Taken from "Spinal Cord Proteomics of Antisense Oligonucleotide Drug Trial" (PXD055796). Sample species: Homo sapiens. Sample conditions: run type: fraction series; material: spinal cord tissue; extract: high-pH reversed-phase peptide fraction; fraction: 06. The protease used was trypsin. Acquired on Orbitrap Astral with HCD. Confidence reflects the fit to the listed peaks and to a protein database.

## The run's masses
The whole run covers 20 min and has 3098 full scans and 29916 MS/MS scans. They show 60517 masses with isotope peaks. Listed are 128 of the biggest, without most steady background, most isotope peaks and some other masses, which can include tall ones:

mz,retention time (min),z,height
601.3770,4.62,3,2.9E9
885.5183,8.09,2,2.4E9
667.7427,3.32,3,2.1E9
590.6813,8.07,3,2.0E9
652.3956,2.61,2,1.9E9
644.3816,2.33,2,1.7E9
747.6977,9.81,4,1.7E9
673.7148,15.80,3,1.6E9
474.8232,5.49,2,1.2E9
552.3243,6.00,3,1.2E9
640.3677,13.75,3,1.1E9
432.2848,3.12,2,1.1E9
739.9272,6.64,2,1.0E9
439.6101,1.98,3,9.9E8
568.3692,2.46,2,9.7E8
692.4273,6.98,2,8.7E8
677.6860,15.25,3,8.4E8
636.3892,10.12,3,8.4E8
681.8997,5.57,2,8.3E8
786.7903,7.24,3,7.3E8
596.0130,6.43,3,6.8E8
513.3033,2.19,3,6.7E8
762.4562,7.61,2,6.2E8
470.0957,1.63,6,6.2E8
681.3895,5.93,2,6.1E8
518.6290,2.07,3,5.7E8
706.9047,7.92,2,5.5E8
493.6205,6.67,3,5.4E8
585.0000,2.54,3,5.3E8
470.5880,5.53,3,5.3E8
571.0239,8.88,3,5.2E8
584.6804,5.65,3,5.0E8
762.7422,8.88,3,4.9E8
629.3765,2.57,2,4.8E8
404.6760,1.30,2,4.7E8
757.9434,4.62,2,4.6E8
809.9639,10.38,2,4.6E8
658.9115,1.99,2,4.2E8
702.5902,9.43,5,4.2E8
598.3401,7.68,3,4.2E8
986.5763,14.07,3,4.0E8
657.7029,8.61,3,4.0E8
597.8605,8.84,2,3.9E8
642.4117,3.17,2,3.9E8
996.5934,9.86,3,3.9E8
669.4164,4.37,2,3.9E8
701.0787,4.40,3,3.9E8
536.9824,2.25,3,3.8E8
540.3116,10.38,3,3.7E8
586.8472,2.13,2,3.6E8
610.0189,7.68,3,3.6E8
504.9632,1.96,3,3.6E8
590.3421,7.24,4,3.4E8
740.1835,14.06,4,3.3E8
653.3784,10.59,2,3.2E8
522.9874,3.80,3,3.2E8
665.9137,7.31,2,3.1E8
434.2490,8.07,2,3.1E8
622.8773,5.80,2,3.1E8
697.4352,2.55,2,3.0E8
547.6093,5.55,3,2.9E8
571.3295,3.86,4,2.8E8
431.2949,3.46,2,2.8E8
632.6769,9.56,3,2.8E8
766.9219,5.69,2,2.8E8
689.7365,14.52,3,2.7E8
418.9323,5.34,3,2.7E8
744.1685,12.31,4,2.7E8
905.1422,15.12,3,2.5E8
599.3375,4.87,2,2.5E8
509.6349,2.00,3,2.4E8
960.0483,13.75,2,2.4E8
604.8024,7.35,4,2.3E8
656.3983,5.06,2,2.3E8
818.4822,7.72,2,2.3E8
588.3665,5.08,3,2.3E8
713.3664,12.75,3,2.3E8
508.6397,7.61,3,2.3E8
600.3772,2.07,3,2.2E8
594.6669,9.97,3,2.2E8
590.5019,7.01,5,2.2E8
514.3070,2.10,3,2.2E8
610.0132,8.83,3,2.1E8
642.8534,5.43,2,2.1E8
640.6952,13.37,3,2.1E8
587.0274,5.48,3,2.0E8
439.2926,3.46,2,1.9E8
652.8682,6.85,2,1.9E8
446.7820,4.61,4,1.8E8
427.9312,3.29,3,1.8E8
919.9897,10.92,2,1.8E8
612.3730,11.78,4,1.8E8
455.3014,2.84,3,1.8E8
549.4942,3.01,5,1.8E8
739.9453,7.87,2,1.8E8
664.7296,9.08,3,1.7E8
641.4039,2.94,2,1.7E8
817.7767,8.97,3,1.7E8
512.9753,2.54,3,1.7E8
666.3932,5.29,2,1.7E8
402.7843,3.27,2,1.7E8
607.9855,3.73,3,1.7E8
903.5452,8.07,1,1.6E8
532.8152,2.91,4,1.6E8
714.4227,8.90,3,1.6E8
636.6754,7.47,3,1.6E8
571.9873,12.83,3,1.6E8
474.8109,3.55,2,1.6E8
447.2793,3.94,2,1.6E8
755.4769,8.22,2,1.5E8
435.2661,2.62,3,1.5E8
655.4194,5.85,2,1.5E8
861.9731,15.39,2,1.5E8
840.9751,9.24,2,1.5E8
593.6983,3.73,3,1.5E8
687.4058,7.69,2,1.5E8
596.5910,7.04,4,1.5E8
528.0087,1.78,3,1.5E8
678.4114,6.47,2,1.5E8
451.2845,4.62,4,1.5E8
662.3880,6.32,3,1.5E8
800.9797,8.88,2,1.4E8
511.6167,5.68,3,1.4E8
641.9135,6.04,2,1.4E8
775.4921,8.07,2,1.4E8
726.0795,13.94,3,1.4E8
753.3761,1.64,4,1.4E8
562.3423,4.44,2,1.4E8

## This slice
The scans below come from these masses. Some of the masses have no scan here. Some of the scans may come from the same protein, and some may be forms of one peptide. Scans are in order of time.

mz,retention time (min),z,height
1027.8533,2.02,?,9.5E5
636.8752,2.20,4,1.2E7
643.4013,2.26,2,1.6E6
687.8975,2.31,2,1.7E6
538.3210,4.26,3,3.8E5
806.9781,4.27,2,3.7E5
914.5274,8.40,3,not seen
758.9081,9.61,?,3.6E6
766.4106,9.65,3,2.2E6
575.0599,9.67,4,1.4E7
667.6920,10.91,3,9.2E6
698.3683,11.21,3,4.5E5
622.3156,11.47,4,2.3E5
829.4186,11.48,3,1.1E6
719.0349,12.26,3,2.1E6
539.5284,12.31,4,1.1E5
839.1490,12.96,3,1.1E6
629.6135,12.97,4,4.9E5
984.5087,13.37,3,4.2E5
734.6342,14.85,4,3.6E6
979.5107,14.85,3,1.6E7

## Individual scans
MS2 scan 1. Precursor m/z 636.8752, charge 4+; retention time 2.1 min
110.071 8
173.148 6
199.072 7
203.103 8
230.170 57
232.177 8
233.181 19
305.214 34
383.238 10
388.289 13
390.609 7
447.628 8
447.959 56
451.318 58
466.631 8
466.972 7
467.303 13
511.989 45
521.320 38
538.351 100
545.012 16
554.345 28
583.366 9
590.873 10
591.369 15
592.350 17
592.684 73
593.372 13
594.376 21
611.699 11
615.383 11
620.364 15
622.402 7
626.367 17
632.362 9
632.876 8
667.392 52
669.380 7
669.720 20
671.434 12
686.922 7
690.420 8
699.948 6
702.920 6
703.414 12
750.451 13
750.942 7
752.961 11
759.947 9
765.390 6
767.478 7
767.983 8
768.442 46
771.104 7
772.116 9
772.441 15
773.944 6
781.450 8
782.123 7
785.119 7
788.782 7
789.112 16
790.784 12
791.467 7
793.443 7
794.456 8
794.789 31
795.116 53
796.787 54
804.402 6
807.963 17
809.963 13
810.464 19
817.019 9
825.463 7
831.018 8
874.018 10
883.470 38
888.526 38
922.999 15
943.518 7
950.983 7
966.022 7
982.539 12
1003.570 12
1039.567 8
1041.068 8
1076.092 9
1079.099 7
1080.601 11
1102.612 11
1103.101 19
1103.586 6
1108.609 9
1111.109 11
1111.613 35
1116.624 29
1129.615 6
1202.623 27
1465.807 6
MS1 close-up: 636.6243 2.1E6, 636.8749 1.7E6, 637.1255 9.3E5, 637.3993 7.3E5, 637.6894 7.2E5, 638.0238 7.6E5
Matches:
1. (+304.21)-K(+304.21)K(+304.21)GDGYVDTESK(+304.21) with an M+1 precursor | 99%
Protein: Selenoprotein W (SELENOW, P63302)
Peak labels: 305.214 -> whole tag, 390.609 -> b2^3, 447.959 -> b4^3, 451.318 -> y1, 466.972 -> b5^3, 467.303 -> b5^3 13C, 521.320 -> b6^3, 538.351 -> y2, 554.345 -> b7^3, 592.684 -> b8^3, 626.367 -> b9^3, 632.362 -> precursor-NH3^4, 667.392 -> y3, 669.380 -> b10^3, 669.720 -> b10^3 13C, 671.434 -> b4^2, 699.948 -> b5^2, 768.442 -> y4, 831.018 -> b7^2, 883.470 -> y5, 888.526 -> b8^2, 982.539 -> y6, 1003.570 -> b10^2, 1202.623 -> y8

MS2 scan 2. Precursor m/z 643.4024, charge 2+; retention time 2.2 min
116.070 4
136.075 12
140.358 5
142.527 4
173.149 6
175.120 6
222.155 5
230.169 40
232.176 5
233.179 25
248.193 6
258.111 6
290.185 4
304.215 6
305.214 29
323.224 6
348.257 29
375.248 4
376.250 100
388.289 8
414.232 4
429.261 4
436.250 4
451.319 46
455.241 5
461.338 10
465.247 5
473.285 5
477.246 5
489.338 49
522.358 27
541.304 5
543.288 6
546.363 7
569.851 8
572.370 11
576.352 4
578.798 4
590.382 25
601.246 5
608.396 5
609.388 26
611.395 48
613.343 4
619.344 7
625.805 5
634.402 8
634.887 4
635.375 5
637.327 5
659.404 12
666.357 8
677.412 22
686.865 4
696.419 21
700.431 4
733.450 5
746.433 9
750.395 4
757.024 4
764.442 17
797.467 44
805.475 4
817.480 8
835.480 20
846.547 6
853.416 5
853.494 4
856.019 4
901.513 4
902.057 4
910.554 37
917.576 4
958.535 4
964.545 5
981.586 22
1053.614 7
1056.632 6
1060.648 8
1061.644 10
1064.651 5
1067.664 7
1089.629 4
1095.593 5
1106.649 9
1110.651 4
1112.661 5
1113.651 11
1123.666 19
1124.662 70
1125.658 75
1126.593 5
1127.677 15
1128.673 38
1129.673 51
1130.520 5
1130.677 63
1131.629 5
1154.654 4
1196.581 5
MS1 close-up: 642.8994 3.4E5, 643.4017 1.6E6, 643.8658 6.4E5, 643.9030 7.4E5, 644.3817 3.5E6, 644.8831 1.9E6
Matches:
1. (+304.21)-AITSSAK(+304.21) | 99%
Protein: Peptidyl-prolyl cis-trans isomerase FKBP8 (FKBP8, Q14318)
Peak labels: 305.214 -> whole tag, 348.257 -> a1, 376.250 -> b1, 451.319 -> y1, 461.338 -> a2, 489.338 -> b2, 522.358 -> y2, 572.370 -> b3-H2O, 590.382 -> b3, 609.388 -> y3, 634.402 -> precursor-H2O^2, 634.887 -> precursor-NH3^2, 659.404 -> b4-H2O, 677.412 -> b4, 696.419 -> y4, 746.433 -> b5-H2O, 764.442 -> b5, 797.467 -> y5, 817.480 -> b6-H2O, 835.480 -> b6, 910.554 -> y6

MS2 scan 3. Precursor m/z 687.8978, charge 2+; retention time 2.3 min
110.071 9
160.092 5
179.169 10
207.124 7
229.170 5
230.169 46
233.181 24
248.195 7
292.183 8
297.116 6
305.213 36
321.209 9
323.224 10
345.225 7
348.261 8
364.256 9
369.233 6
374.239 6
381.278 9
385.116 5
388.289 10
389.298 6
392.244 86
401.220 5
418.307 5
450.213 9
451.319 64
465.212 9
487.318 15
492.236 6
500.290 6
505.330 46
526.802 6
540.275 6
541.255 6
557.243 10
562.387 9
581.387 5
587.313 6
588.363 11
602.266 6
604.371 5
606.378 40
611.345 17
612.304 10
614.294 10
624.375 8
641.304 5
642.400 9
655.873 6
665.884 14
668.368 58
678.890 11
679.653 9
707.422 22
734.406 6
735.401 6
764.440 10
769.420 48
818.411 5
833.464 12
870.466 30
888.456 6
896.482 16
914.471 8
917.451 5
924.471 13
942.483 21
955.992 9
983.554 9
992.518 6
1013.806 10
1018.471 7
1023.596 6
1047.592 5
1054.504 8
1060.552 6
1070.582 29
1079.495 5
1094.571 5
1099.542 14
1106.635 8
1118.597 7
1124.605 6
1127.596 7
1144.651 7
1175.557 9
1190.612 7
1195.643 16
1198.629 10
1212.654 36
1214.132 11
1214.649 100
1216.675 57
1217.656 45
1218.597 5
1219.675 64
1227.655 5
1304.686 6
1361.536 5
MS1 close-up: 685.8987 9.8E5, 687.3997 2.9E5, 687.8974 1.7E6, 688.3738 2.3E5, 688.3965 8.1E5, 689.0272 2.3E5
Matches:
1. (+304.21)-SITTGC(+57.02)K(+304.21) | 99%
Protein: Laminin subunit alpha-2 (LAMA2, P24043)
Peak labels: 305.213 -> whole tag, 364.256 -> a1, 392.244 -> b1, 451.319 -> y1, 487.318 -> b2-H2O, 505.330 -> b2, 588.363 -> b3-H2O, 606.378 -> b3, 611.345 -> y2, 668.368 -> y3, 678.890 -> precursor-H2O^2, 707.422 -> b4, 764.440 -> b5, 769.420 -> y4, 870.466 -> y5, 896.482 -> a6, 924.471 -> b6, 983.554 -> y6

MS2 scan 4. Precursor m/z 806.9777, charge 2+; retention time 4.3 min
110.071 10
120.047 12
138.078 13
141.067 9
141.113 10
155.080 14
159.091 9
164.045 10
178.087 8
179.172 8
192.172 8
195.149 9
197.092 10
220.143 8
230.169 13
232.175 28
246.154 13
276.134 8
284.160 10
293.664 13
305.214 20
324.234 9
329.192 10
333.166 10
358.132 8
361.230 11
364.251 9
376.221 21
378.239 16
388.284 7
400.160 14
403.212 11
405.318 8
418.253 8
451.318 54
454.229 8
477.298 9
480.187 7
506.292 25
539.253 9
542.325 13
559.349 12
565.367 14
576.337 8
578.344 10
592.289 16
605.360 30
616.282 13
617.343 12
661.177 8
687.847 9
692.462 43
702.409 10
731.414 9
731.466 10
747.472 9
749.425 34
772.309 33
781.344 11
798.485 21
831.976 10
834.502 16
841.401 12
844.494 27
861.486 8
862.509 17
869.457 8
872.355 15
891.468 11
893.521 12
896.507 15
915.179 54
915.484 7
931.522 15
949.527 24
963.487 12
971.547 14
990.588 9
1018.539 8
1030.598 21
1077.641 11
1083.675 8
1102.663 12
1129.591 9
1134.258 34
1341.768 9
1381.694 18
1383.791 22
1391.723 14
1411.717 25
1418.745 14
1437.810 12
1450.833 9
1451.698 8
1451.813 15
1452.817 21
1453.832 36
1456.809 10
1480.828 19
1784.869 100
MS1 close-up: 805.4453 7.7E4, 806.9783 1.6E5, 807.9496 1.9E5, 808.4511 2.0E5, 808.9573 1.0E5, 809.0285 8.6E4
Matches:
1. (+304.21)-GGSVGSLSVNK(+304.21) | 99%
Protein: Coiled-coil domain-containing protein 136 (CCDC136, Q96JN2)
Peak labels: 305.214 -> whole tag, 451.318 -> y1, 506.292 -> b3, 565.367 -> y2, 605.360 -> b4, 731.414 -> b6-H2O, 749.425 -> b6, 834.502 -> a7, 844.494 -> b7-H2O, 862.509 -> b7, 931.522 -> b8-H2O, 949.527 -> b8, 990.588 -> y7-H2O, 1030.598 -> b9-H2O

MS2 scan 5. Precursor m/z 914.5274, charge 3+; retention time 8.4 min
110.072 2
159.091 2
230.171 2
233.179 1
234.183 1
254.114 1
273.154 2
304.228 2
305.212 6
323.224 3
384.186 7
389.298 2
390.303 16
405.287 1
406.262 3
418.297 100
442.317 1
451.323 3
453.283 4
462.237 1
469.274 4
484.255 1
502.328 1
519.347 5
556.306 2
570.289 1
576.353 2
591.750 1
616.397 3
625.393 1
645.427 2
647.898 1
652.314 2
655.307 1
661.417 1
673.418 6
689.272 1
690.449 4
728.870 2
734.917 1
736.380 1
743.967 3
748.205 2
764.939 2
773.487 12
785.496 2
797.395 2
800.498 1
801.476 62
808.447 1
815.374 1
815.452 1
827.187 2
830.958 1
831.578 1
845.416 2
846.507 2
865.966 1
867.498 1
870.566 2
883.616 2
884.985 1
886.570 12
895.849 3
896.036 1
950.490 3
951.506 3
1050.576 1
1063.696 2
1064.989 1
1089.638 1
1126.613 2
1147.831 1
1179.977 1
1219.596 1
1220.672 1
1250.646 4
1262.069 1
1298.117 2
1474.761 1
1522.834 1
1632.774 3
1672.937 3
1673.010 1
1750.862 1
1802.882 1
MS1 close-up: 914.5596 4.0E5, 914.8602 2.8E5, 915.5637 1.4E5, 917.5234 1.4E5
Matches:
1. (+304.21)-TITSEDVAEMHNILK(+304.21)K(+304.21) | 90%
Protein: Phosphatidylinositol 5-phosphate 4-kinase type-2 alpha (PIP4K2A, P48426)
Peak labels: 110.072 -> immonium H, 305.212 -> whole tag, 406.262 -> b1, 442.317 -> y2^2, 451.323 -> y1, 519.347 -> b2, 846.507 -> y9^2, 883.616 -> y2, 896.036 -> y10^2, 951.506 -> b6, 1050.576 -> b7, 1250.646 -> b9, 1632.774 -> b12

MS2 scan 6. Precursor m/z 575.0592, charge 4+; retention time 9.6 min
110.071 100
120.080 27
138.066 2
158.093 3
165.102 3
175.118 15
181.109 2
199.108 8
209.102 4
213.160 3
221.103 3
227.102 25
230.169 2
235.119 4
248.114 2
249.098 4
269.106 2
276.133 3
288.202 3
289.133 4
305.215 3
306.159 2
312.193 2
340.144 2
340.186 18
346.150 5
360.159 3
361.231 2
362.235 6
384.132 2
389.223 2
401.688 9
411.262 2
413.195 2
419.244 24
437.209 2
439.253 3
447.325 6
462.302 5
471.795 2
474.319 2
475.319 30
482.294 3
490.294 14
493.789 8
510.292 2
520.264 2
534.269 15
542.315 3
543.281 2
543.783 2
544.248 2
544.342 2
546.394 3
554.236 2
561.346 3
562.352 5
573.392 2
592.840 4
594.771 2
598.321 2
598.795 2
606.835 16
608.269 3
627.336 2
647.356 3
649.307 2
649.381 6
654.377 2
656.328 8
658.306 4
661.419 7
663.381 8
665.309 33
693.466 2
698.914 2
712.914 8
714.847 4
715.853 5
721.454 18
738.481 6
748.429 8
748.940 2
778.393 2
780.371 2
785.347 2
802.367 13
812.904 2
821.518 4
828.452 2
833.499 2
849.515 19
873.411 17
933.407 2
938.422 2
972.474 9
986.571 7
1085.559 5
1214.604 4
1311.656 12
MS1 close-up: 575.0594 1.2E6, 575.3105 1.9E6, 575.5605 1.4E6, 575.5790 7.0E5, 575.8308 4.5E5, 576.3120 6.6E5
Matches:
1. (+304.21)-GIVFQHPEIVAHMDLMR | 99%
Protein: Laminin subunit alpha-2 (LAMA2, P24043)
Peak labels: 110.071 -> immonium H, 120.080 -> immonium F, 158.093 -> y1-NH3, 175.118 -> y1, 181.109 -> int AH-CO, 199.108 -> int PE-CO, 209.102 -> int AH, 213.160 -> int IV, 227.102 -> int PE, 235.119 -> int HP, 269.106 -> int HM, 276.133 -> int FQ, 289.133 -> y2-NH3, 305.215 -> whole tag, 306.159 -> y2, 340.144 -> int AHM, 340.186 -> int PEI, 360.159 -> int MDL, 362.235 -> b1, 384.132 -> int HMD, 401.688 -> y6^2, 413.195 -> int FQH, 419.244 -> y3, 437.209 -> y7^2, 439.253 -> int PEIV, 447.325 -> a2, 475.319 -> b2, 493.789 -> b6^2, 510.292 -> int PEIVA, 534.269 -> y4, 542.315 -> b7^2, 543.281 -> y9^2, 543.783 -> y9^2 13C, 546.394 -> a3, 598.321 -> b8-NH3^2, 598.795 -> y10-H2O^2, 606.835 -> b8^2, 654.377 -> b9-H2O^2, 656.328 -> y11^2, 663.381 -> b9^2, 665.309 -> y5, 712.914 -> b10^2, 715.853 -> y12-H2O^2, 721.454 -> b4, 748.429 -> b11^2, 780.371 -> y13-NH3^2, 785.347 -> y6-NH3, 802.367 -> y6, 821.518 -> a5, 849.515 -> b5, 873.411 -> y7, 972.474 -> y8, 986.571 -> b6, 1085.559 -> y9, 1214.604 -> y10, 1311.656 -> y11

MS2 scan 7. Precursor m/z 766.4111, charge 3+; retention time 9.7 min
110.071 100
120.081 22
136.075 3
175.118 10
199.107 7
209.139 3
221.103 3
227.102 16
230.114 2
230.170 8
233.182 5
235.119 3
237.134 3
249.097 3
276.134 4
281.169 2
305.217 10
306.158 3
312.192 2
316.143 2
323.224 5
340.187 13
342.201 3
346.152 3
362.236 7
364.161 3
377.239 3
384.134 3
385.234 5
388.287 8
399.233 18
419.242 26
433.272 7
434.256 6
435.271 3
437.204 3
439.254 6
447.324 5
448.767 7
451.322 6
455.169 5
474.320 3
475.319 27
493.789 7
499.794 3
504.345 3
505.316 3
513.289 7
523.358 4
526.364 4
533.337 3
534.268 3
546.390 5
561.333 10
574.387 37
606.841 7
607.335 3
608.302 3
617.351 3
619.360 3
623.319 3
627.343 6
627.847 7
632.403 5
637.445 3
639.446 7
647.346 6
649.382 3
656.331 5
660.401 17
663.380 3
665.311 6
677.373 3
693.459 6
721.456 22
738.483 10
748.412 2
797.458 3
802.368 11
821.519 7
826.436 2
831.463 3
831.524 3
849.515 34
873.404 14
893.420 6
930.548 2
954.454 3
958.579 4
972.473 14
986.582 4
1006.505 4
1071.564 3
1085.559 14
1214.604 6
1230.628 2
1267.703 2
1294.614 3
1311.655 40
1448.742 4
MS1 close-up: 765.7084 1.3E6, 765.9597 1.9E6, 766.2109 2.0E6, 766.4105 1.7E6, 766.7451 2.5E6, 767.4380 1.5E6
The same neutral mass as scan 6, in a different charge state and at about the same time. The peaks in common include that scan's y6, y7, y7^2, y8, y9, y10, y11 and y11^2.
Matches:
1. (+304.21)-GIVFQHPEIVAHMDLMR | 99%
Protein: Laminin subunit alpha-2 (LAMA2, P24043)
Peak labels: 110.071 -> immonium H, 120.081 -> immonium F, 175.118 -> y1, 199.107 -> int PE-CO, 227.102 -> int PE, 235.119 -> int HP, 276.134 -> int FQ, 305.217 -> whole tag, 306.158 -> y2, 340.187 -> int PEI, 342.201 -> int EIV, 346.152 -> int HPE-H2O, 362.236 -> b1, 364.161 -> int HPE, 384.134 -> int HMD, 419.242 -> y3, 437.204 -> y7^2, 439.254 -> int PEIV, 447.324 -> a2, 455.169 -> int AHMD, 475.319 -> b2, 493.789 -> b6^2, 534.268 -> y4, 546.390 -> a3, 574.387 -> b3, 606.841 -> b8^2, 647.346 -> int PEIVAH, 656.331 -> y11^2, 663.380 -> b9^2, 665.311 -> y5, 693.459 -> a4, 721.456 -> b4, 802.368 -> y6, 821.519 -> a5, 849.515 -> b5, 873.404 -> y7, 954.454 -> y8-H2O, 958.579 -> a6, 972.473 -> y8, 986.582 -> b6, 1085.559 -> y9, 1214.604 -> y10, 1294.614 -> y11-NH3, 1311.655 -> y11

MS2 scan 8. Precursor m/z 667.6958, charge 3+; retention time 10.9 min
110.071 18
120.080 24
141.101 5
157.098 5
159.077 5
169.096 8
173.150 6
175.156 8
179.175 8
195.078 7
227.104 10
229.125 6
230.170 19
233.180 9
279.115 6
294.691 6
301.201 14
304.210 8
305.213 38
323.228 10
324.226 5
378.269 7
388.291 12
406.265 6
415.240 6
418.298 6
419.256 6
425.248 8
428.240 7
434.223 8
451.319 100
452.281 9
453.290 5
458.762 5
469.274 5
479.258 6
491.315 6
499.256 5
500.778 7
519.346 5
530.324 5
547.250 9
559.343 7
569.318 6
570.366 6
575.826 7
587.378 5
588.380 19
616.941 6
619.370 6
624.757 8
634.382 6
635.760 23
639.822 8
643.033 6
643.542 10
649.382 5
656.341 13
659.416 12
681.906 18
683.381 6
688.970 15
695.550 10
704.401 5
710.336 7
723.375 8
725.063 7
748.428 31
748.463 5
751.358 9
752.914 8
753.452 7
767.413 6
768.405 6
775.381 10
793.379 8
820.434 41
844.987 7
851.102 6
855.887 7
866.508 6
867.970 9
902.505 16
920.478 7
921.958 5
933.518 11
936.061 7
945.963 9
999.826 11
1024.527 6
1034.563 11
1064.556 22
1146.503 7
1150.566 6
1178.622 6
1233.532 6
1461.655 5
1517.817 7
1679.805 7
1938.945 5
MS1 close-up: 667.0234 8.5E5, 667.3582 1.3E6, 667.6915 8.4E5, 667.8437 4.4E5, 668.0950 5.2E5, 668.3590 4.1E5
Matches:
1. (+304.21)-TLN(+0.98)ADLMMFAHK(+304.21) | 98%
Protein: Laminin subunit alpha-2 (LAMA2, P24043)
Peak labels: 110.071 -> immonium H, 120.080 -> immonium F, 294.691 -> y2^2, 305.213 -> whole tag, 378.269 -> a1, 406.265 -> b1, 451.319 -> y1, 469.274 -> y5^2, 519.346 -> b2, 570.366 -> y2-H2O, 588.380 -> y2, 634.382 -> b3, 659.416 -> y3, 820.434 -> b5, 933.518 -> b6, 1064.556 -> b7

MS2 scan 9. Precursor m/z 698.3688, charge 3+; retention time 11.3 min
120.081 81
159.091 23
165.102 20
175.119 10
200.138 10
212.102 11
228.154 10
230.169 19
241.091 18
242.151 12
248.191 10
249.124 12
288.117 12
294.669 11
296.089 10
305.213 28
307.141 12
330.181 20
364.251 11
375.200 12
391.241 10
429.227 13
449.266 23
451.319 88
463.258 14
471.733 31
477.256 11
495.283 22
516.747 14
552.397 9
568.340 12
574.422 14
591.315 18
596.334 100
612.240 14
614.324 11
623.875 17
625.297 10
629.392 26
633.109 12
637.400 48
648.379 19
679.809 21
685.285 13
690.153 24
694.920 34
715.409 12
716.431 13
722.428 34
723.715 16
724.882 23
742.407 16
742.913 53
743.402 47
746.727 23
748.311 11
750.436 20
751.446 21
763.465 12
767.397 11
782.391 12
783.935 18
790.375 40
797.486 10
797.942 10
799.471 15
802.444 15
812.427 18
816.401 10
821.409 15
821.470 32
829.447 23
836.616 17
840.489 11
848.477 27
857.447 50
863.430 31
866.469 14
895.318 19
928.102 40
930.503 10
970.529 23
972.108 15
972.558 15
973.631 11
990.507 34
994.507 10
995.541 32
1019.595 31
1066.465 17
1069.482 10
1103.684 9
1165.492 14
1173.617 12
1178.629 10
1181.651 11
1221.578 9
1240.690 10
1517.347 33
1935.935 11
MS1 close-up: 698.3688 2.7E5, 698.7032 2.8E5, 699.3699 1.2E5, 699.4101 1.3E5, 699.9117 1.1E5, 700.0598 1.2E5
Matches:
1. (+304.21)-SGFFNLQEDNWK(+304.21) | 99%
Protein: Laminin subunit alpha-2 (LAMA2, P24043)
Peak labels: 120.081 -> immonium F, 159.091 -> immonium W, 305.213 -> whole tag, 364.251 -> a1, 375.200 -> int FNL, 449.266 -> b2, 451.319 -> y1, 568.340 -> a3, 596.334 -> b3, 637.400 -> y2, 715.409 -> a4, 743.402 -> b4, 751.446 -> y3, 829.447 -> a5, 857.447 -> b5, 866.469 -> y4, 970.529 -> b6

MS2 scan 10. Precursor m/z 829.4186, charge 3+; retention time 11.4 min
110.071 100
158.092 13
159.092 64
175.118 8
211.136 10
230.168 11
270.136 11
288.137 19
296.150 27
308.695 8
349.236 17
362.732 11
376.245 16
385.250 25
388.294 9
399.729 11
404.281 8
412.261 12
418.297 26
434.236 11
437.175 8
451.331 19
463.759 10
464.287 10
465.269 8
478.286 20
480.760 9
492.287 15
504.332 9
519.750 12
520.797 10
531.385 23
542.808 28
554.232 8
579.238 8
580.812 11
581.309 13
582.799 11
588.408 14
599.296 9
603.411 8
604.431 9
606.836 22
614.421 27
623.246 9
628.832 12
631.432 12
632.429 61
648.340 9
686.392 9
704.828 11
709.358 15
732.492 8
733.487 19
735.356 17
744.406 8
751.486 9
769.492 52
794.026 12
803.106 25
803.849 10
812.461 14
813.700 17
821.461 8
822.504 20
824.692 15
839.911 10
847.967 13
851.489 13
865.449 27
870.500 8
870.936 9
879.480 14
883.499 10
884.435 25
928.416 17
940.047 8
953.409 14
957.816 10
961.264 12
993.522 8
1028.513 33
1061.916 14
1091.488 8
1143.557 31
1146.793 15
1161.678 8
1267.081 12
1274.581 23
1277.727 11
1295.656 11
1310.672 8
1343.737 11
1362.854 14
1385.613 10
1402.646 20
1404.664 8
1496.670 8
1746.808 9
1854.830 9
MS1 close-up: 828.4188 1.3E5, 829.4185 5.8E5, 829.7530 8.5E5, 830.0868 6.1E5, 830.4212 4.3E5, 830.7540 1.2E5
Matches:
1. (+304.21)-LLTHWEQMDYGVQFTASR | 99%
Protein: ORM1-like protein 3 (ORMDL3, Q8N138)
Peak labels: 110.071 -> immonium H, 158.092 -> y1-NH3, 159.092 -> immonium W, 175.118 -> y1, 376.245 -> b4-H2O^2, 385.250 -> b4^2, 418.297 -> b1, 434.236 -> y4, 478.286 -> b5^2, 531.385 -> b2, 542.808 -> b6^2, 554.232 -> int THWE, 581.309 -> y5, 604.431 -> a3, 606.836 -> b7^2, 614.421 -> b3-H2O, 632.429 -> b3, 709.358 -> y6, 751.486 -> b4-H2O, 769.492 -> b4, 839.911 -> b11^2, 865.449 -> y8, 1028.513 -> y9, 1143.557 -> y10, 1274.581 -> y11, 1385.613 -> y12-NH3, 1402.646 -> y12, 1854.830 -> y15

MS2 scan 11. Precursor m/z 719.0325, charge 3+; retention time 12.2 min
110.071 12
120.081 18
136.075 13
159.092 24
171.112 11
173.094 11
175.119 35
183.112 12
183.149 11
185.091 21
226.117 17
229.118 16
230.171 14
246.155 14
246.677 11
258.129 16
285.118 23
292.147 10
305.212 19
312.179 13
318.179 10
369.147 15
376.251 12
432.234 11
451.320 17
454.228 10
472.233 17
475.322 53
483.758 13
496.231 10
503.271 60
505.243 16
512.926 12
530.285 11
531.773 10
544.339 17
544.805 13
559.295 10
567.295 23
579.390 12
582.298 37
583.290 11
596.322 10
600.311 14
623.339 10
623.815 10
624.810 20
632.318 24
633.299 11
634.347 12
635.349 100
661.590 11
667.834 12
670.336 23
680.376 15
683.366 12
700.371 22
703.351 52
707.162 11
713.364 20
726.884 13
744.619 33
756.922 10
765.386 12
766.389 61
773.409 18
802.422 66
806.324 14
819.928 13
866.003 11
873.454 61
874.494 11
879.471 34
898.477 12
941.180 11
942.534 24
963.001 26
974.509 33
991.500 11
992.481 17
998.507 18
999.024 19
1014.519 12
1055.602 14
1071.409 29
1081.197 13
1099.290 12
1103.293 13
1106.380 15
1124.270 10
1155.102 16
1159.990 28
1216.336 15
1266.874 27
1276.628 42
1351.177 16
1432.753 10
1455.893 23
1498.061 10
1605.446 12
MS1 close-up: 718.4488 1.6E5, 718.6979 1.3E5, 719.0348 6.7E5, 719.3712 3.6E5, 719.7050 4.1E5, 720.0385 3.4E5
Matches:
1. (+304.21)-AVC(+57.02)MLSNTTAVAEAWAR | 99%
Protein: Tubulin alpha-1C chain (TUBA1C, Q9BQE3)
Peak labels: 159.092 -> immonium W, 175.119 -> y1, 246.155 -> y2, 305.212 -> whole tag, 376.251 -> b1, 432.234 -> y3, 475.322 -> b2, 503.271 -> y4, 632.318 -> y5, 635.349 -> b3, 703.351 -> y6, 713.364 -> precursor-NH3^3, 766.389 -> b4, 802.422 -> y7, 873.454 -> y8, 879.471 -> b5, 974.509 -> y9, 1276.628 -> y12

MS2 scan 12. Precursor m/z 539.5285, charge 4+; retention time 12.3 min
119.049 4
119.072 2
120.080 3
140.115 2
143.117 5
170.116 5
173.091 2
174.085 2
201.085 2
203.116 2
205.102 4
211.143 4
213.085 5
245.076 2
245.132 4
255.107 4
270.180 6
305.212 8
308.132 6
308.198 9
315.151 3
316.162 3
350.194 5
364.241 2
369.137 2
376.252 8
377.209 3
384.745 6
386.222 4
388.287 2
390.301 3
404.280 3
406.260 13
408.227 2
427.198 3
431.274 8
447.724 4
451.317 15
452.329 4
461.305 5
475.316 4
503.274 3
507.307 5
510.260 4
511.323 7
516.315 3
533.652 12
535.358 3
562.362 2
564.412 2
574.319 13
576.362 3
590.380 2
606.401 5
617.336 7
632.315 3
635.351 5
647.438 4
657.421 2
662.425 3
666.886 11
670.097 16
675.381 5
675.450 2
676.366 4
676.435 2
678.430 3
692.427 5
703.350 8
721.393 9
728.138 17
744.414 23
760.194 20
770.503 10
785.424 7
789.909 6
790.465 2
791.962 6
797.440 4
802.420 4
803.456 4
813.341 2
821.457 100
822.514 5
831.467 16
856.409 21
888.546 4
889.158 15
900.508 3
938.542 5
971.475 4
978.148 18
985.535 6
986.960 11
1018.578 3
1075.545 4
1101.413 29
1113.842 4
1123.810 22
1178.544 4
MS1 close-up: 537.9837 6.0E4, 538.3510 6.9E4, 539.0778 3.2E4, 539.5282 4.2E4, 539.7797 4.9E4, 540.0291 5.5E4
Same neutral mass as scan 11, in a different charge state and at about the same time. Shared peaks include scan 11's b1, b2, b3, y4, y5, y6 and y7.
Matches:
1. (+304.21)-AVC(+57.02)MLSNTTAVAEAWAR | 90%
Protein: Tubulin alpha-1C chain (TUBA1C, Q9BQE3)
Peak labels: 305.212 -> whole tag, 376.252 -> b1, 475.316 -> b2, 503.274 -> y4, 617.336 -> b3-H2O, 632.315 -> y5, 635.351 -> b3, 703.350 -> y6, 802.420 -> y7, 1075.545 -> y10

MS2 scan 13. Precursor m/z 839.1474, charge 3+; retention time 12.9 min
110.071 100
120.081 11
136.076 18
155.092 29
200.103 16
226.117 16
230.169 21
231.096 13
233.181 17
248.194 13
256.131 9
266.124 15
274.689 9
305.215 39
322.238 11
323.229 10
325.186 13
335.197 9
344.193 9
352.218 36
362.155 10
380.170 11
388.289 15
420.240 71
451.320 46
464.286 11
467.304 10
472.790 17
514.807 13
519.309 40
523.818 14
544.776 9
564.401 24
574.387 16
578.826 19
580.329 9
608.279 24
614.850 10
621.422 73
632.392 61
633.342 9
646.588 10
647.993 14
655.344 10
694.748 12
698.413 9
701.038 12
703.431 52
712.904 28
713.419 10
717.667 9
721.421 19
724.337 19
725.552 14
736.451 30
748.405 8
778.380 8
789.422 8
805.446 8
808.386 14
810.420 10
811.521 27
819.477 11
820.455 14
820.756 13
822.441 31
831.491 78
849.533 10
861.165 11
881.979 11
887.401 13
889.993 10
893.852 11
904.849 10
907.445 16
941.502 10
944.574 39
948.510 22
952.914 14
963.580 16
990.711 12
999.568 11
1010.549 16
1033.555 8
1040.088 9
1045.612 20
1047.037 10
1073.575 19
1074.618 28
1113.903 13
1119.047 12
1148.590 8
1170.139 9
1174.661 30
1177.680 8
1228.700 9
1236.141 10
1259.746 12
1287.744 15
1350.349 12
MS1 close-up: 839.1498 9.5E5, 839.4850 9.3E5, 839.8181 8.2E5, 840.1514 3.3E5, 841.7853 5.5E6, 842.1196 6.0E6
Matches:
1. (+304.21)-DVLAQITELHQNLDGLK(+304.21) | 99%
Protein: Laminin subunit alpha-2 (LAMA2, P24043)
Peak labels: 110.071 -> immonium H, 200.103 -> int AQ, 231.096 -> int TE, 266.124 -> int HQ, 305.215 -> whole tag, 420.240 -> b1, 451.320 -> y1, 519.309 -> b2, 564.401 -> y2, 614.850 -> y8^2, 621.422 -> y3, 632.392 -> b3, 703.431 -> b4, 712.904 -> b10^2, 736.451 -> y4, 831.491 -> b5, 849.533 -> y5, 881.979 -> b13-NH3^2, 944.574 -> b6, 963.580 -> y6, 1040.088 -> y16-NH3^2, 1045.612 -> b7, 1074.618 -> y7-NH3, 1174.661 -> b8, 1228.700 -> y8, 1259.746 -> a9, 1287.744 -> b9

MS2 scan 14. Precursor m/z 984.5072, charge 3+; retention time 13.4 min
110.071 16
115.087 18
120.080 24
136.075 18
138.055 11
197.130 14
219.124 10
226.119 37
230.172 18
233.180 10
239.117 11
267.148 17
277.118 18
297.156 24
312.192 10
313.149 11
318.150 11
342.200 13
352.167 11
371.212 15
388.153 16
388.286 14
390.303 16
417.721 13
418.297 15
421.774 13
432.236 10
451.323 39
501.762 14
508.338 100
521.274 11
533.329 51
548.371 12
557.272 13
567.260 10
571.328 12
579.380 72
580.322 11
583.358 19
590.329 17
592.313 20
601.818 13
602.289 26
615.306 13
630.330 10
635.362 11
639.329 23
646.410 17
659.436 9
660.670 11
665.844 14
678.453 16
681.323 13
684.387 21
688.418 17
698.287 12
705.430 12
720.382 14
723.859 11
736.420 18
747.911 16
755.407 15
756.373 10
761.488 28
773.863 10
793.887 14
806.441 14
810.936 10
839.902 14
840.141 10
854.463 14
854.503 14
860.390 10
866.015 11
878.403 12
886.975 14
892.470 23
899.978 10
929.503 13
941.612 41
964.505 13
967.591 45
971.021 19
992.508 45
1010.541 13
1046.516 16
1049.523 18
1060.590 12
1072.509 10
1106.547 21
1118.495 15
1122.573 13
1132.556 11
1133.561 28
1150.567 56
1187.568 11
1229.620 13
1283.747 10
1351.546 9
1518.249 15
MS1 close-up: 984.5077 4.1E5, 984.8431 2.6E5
Matches:
1. (+304.21)-LDIC(+57.02)GEGTPQATGFFEVM(+15.99)VAGK(+304.21) | 99%
Protein: Selenoprotein W (SELENOW, P63302)
Peak labels: 120.080 -> immonium F, 297.156 -> int PQA, 318.150 -> int M(+15.99)VA, 352.167 -> int GFF, 390.303 -> a1, 418.297 -> b1, 451.323 -> y1, 508.338 -> y2, 533.329 -> b2, 579.380 -> y3, 592.313 -> y8-NH3^2, 602.289 -> int PQATGF, 646.410 -> b3, 665.844 -> y9-NH3^2, 678.453 -> y4, 761.488 -> y5-CH4SO, 806.441 -> b4, 892.470 -> y14-H2O^2, 964.505 -> a6, 992.508 -> b6, 1049.523 -> b7, 1122.573 -> a8, 1132.556 -> b8-H2O, 1150.567 -> b8, 1229.620 -> b9-H2O

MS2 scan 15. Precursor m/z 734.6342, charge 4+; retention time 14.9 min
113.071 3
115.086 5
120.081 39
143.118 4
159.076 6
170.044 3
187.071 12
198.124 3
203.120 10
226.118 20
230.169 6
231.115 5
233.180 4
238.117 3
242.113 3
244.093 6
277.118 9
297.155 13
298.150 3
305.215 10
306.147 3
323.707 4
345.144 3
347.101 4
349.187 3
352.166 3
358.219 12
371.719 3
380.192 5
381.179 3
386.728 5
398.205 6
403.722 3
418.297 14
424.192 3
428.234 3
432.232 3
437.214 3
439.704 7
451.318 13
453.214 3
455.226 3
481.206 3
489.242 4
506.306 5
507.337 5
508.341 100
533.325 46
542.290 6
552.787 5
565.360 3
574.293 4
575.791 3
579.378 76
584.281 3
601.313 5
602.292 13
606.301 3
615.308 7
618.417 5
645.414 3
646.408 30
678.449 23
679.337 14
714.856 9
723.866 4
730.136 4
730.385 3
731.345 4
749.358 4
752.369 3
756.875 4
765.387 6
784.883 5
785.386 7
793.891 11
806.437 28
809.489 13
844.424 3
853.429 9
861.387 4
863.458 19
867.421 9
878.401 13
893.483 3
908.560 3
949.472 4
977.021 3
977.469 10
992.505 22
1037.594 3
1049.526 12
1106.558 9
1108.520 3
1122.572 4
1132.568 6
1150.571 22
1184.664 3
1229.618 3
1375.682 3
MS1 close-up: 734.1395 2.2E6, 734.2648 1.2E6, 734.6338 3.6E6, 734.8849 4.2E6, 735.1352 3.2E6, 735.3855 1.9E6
Compared with scan 14, this peptide measures about 15.99 Da lighter. The peaks in common include that scan's b4, b6, b7, b8, y1, y2, y3 and y4.
Matches:
1. (+304.21)-LDIC(+57.02)GEGTPQATGFFEVMVAGK(+304.21) | 99%
Protein: Selenoprotein W (SELENOW, P63302)
Peak labels: 120.081 -> immonium F, 159.076 -> int GT, 187.071 -> int GE, 198.124 -> int PQ-CO, 203.120 -> int VM-CO, 226.118 -> int PQ, 231.115 -> int VM, 244.093 -> int GEG, 277.118 -> int FE, 297.155 -> int PQA, 305.215 -> whole tag, 306.147 -> int TGF, 347.101 -> int C(+57.02)GE, 352.166 -> int GFF, 398.205 -> int TPQA, 418.297 -> b1, 451.318 -> y1, 453.214 -> int TGFF, 455.226 -> int PQATG, 481.206 -> int GFFE, 508.341 -> y2, 533.325 -> b2, 579.378 -> y3, 602.292 -> int PQATGF, 618.417 -> a3, 646.408 -> b3, 678.449 -> y4, 730.136 -> precursor-H2O^4, 730.385 -> precursor-NH3^4, 806.437 -> b4, 809.489 -> y5, 863.458 -> b5, 893.483 -> y14^2, 908.560 -> y6, 992.505 -> b6, 1037.594 -> y7, 1049.526 -> b7, 1122.572 -> a8, 1132.568 -> b8-H2O, 1150.571 -> b8, 1184.664 -> y8, 1229.618 -> b9-H2O, 1375.682 -> b10

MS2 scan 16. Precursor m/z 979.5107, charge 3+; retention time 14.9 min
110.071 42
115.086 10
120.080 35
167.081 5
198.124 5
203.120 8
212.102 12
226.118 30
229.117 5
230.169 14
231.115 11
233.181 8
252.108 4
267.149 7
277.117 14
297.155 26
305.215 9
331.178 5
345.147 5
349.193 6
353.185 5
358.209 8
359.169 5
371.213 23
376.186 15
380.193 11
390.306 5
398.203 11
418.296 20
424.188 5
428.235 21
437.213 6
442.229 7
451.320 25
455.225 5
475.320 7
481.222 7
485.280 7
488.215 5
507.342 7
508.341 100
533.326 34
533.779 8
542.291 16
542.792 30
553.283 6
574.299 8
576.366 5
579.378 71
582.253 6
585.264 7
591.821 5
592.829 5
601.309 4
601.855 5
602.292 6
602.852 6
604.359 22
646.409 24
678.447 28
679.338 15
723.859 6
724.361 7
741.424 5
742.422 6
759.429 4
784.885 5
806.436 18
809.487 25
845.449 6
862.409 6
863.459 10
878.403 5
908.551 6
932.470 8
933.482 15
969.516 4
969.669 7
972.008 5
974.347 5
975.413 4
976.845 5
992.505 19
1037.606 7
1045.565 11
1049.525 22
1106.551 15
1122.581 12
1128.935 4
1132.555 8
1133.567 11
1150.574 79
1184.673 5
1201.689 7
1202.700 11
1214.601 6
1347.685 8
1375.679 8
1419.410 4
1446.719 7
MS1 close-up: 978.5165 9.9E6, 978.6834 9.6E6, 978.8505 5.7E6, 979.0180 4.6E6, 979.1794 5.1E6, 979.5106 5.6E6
Matches:
1. (+304.21)-LDIC(+57.02)GEGTPQATGFFEVMVAGK(+304.21) with an M+1 precursor | 99%
Protein: Selenoprotein W (SELENOW, P63302)
Peak labels: 120.080 -> immonium F, 198.124 -> int PQ-CO, 203.120 -> int VM-CO, 226.118 -> int PQ, 229.117 -> int DI, 231.115 -> int VM, 277.117 -> int FE, 297.155 -> int PQA, 305.215 -> whole tag, 376.186 -> int FEV, 390.306 -> a1, 398.203 -> int TPQA, 418.296 -> b1, 424.188 -> int FFE, 451.320 -> y1, 455.225 -> int PQATG, 508.341 -> y2, 533.326 -> b2, 579.378 -> y3, 592.829 -> y8^2, 602.292 -> int PQATGF, 646.409 -> b3, 678.447 -> y4, 806.436 -> b4, 809.487 -> y5, 845.449 -> b5-H2O, 863.459 -> b5, 908.551 -> y6, 992.505 -> b6, 1037.606 -> y7, 1049.525 -> b7, 1122.581 -> a8, 1132.555 -> b8-H2O, 1133.567 -> b8-H2O 13C, 1150.574 -> b8, 1184.673 -> y8, 1347.685 -> a10, 1375.679 -> b10, 1446.719 -> b11

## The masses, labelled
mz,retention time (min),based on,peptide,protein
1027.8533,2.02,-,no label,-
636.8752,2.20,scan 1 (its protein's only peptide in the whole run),(+304.21)-K(+304.21)K(+304.21)GDGYVDTESK(+304.21) with an M+1 precursor,SELENOW (rests on one peptide)
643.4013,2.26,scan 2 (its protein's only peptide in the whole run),(+304.21)-AITSSAK(+304.21),FKBP8 (rests on one peptide)
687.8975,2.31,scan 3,(+304.21)-SITTGC(+57.02)K(+304.21),LAMA2
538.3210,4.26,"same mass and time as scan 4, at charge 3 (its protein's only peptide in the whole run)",(+304.21)-GGSVGSLSVNK(+304.21),CCDC136 (rests on one peptide)
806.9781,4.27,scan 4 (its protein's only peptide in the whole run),(+304.21)-GGSVGSLSVNK(+304.21),CCDC136 (rests on one peptide)
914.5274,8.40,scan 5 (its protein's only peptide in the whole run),(+304.21)-TITSEDVAEMHNILK(+304.21)K(+304.21),PIP4K2A (rests on one peptide)
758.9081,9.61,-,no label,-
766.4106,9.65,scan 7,(+304.21)-GIVFQHPEIVAHMDLMR,LAMA2
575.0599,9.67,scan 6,(+304.21)-GIVFQHPEIVAHMDLMR,LAMA2
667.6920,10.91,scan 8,(+304.21)-TLN(+0.98)ADLMMFAHK(+304.21),LAMA2
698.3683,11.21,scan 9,(+304.21)-SGFFNLQEDNWK(+304.21),LAMA2
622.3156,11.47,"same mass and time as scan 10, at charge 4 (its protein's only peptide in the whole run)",(+304.21)-LLTHWEQMDYGVQFTASR,ORMDL3 (rests on one peptide)
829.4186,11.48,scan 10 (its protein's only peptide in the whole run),(+304.21)-LLTHWEQMDYGVQFTASR,ORMDL3 (rests on one peptide)
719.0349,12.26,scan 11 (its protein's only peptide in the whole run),(+304.21)-AVC(+57.02)MLSNTTAVAEAWAR,TUBA1C (rests on one peptide)
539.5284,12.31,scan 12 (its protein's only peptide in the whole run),(+304.21)-AVC(+57.02)MLSNTTAVAEAWAR,TUBA1C (rests on one peptide)
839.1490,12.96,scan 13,(+304.21)-DVLAQITELHQNLDGLK(+304.21),LAMA2
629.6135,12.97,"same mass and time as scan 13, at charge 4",(+304.21)-DVLAQITELHQNLDGLK(+304.21),LAMA2
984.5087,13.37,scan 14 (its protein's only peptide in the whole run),(+304.21)-LDIC(+57.02)GEGTPQATGFFEVM(+15.99)VAGK(+304.21),SELENOW (rests on one peptide)
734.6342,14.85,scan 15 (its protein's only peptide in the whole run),(+304.21)-LDIC(+57.02)GEGTPQATGFFEVMVAGK(+304.21),SELENOW (rests on one peptide)
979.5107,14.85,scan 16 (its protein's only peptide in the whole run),(+304.21)-LDIC(+57.02)GEGTPQATGFFEVMVAGK(+304.21) with an M+1 precursor,SELENOW (rests on one peptide)

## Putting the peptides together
- Scans 1, 14, 15 and 16: 2 peptides of Selenoprotein W (SELENOW, P63302). These scans cover residues 34-55 and 61-72 of its 87 residues.
- Scans 3, 6, 7, 8, 9 and 13: 5 peptides of Laminin subunit alpha-2 (LAMA2, P24043). These scans cover residues 250-261, 502-513, 1052-1058, 1209-1225 and 2050-2066 of its 3122 residues.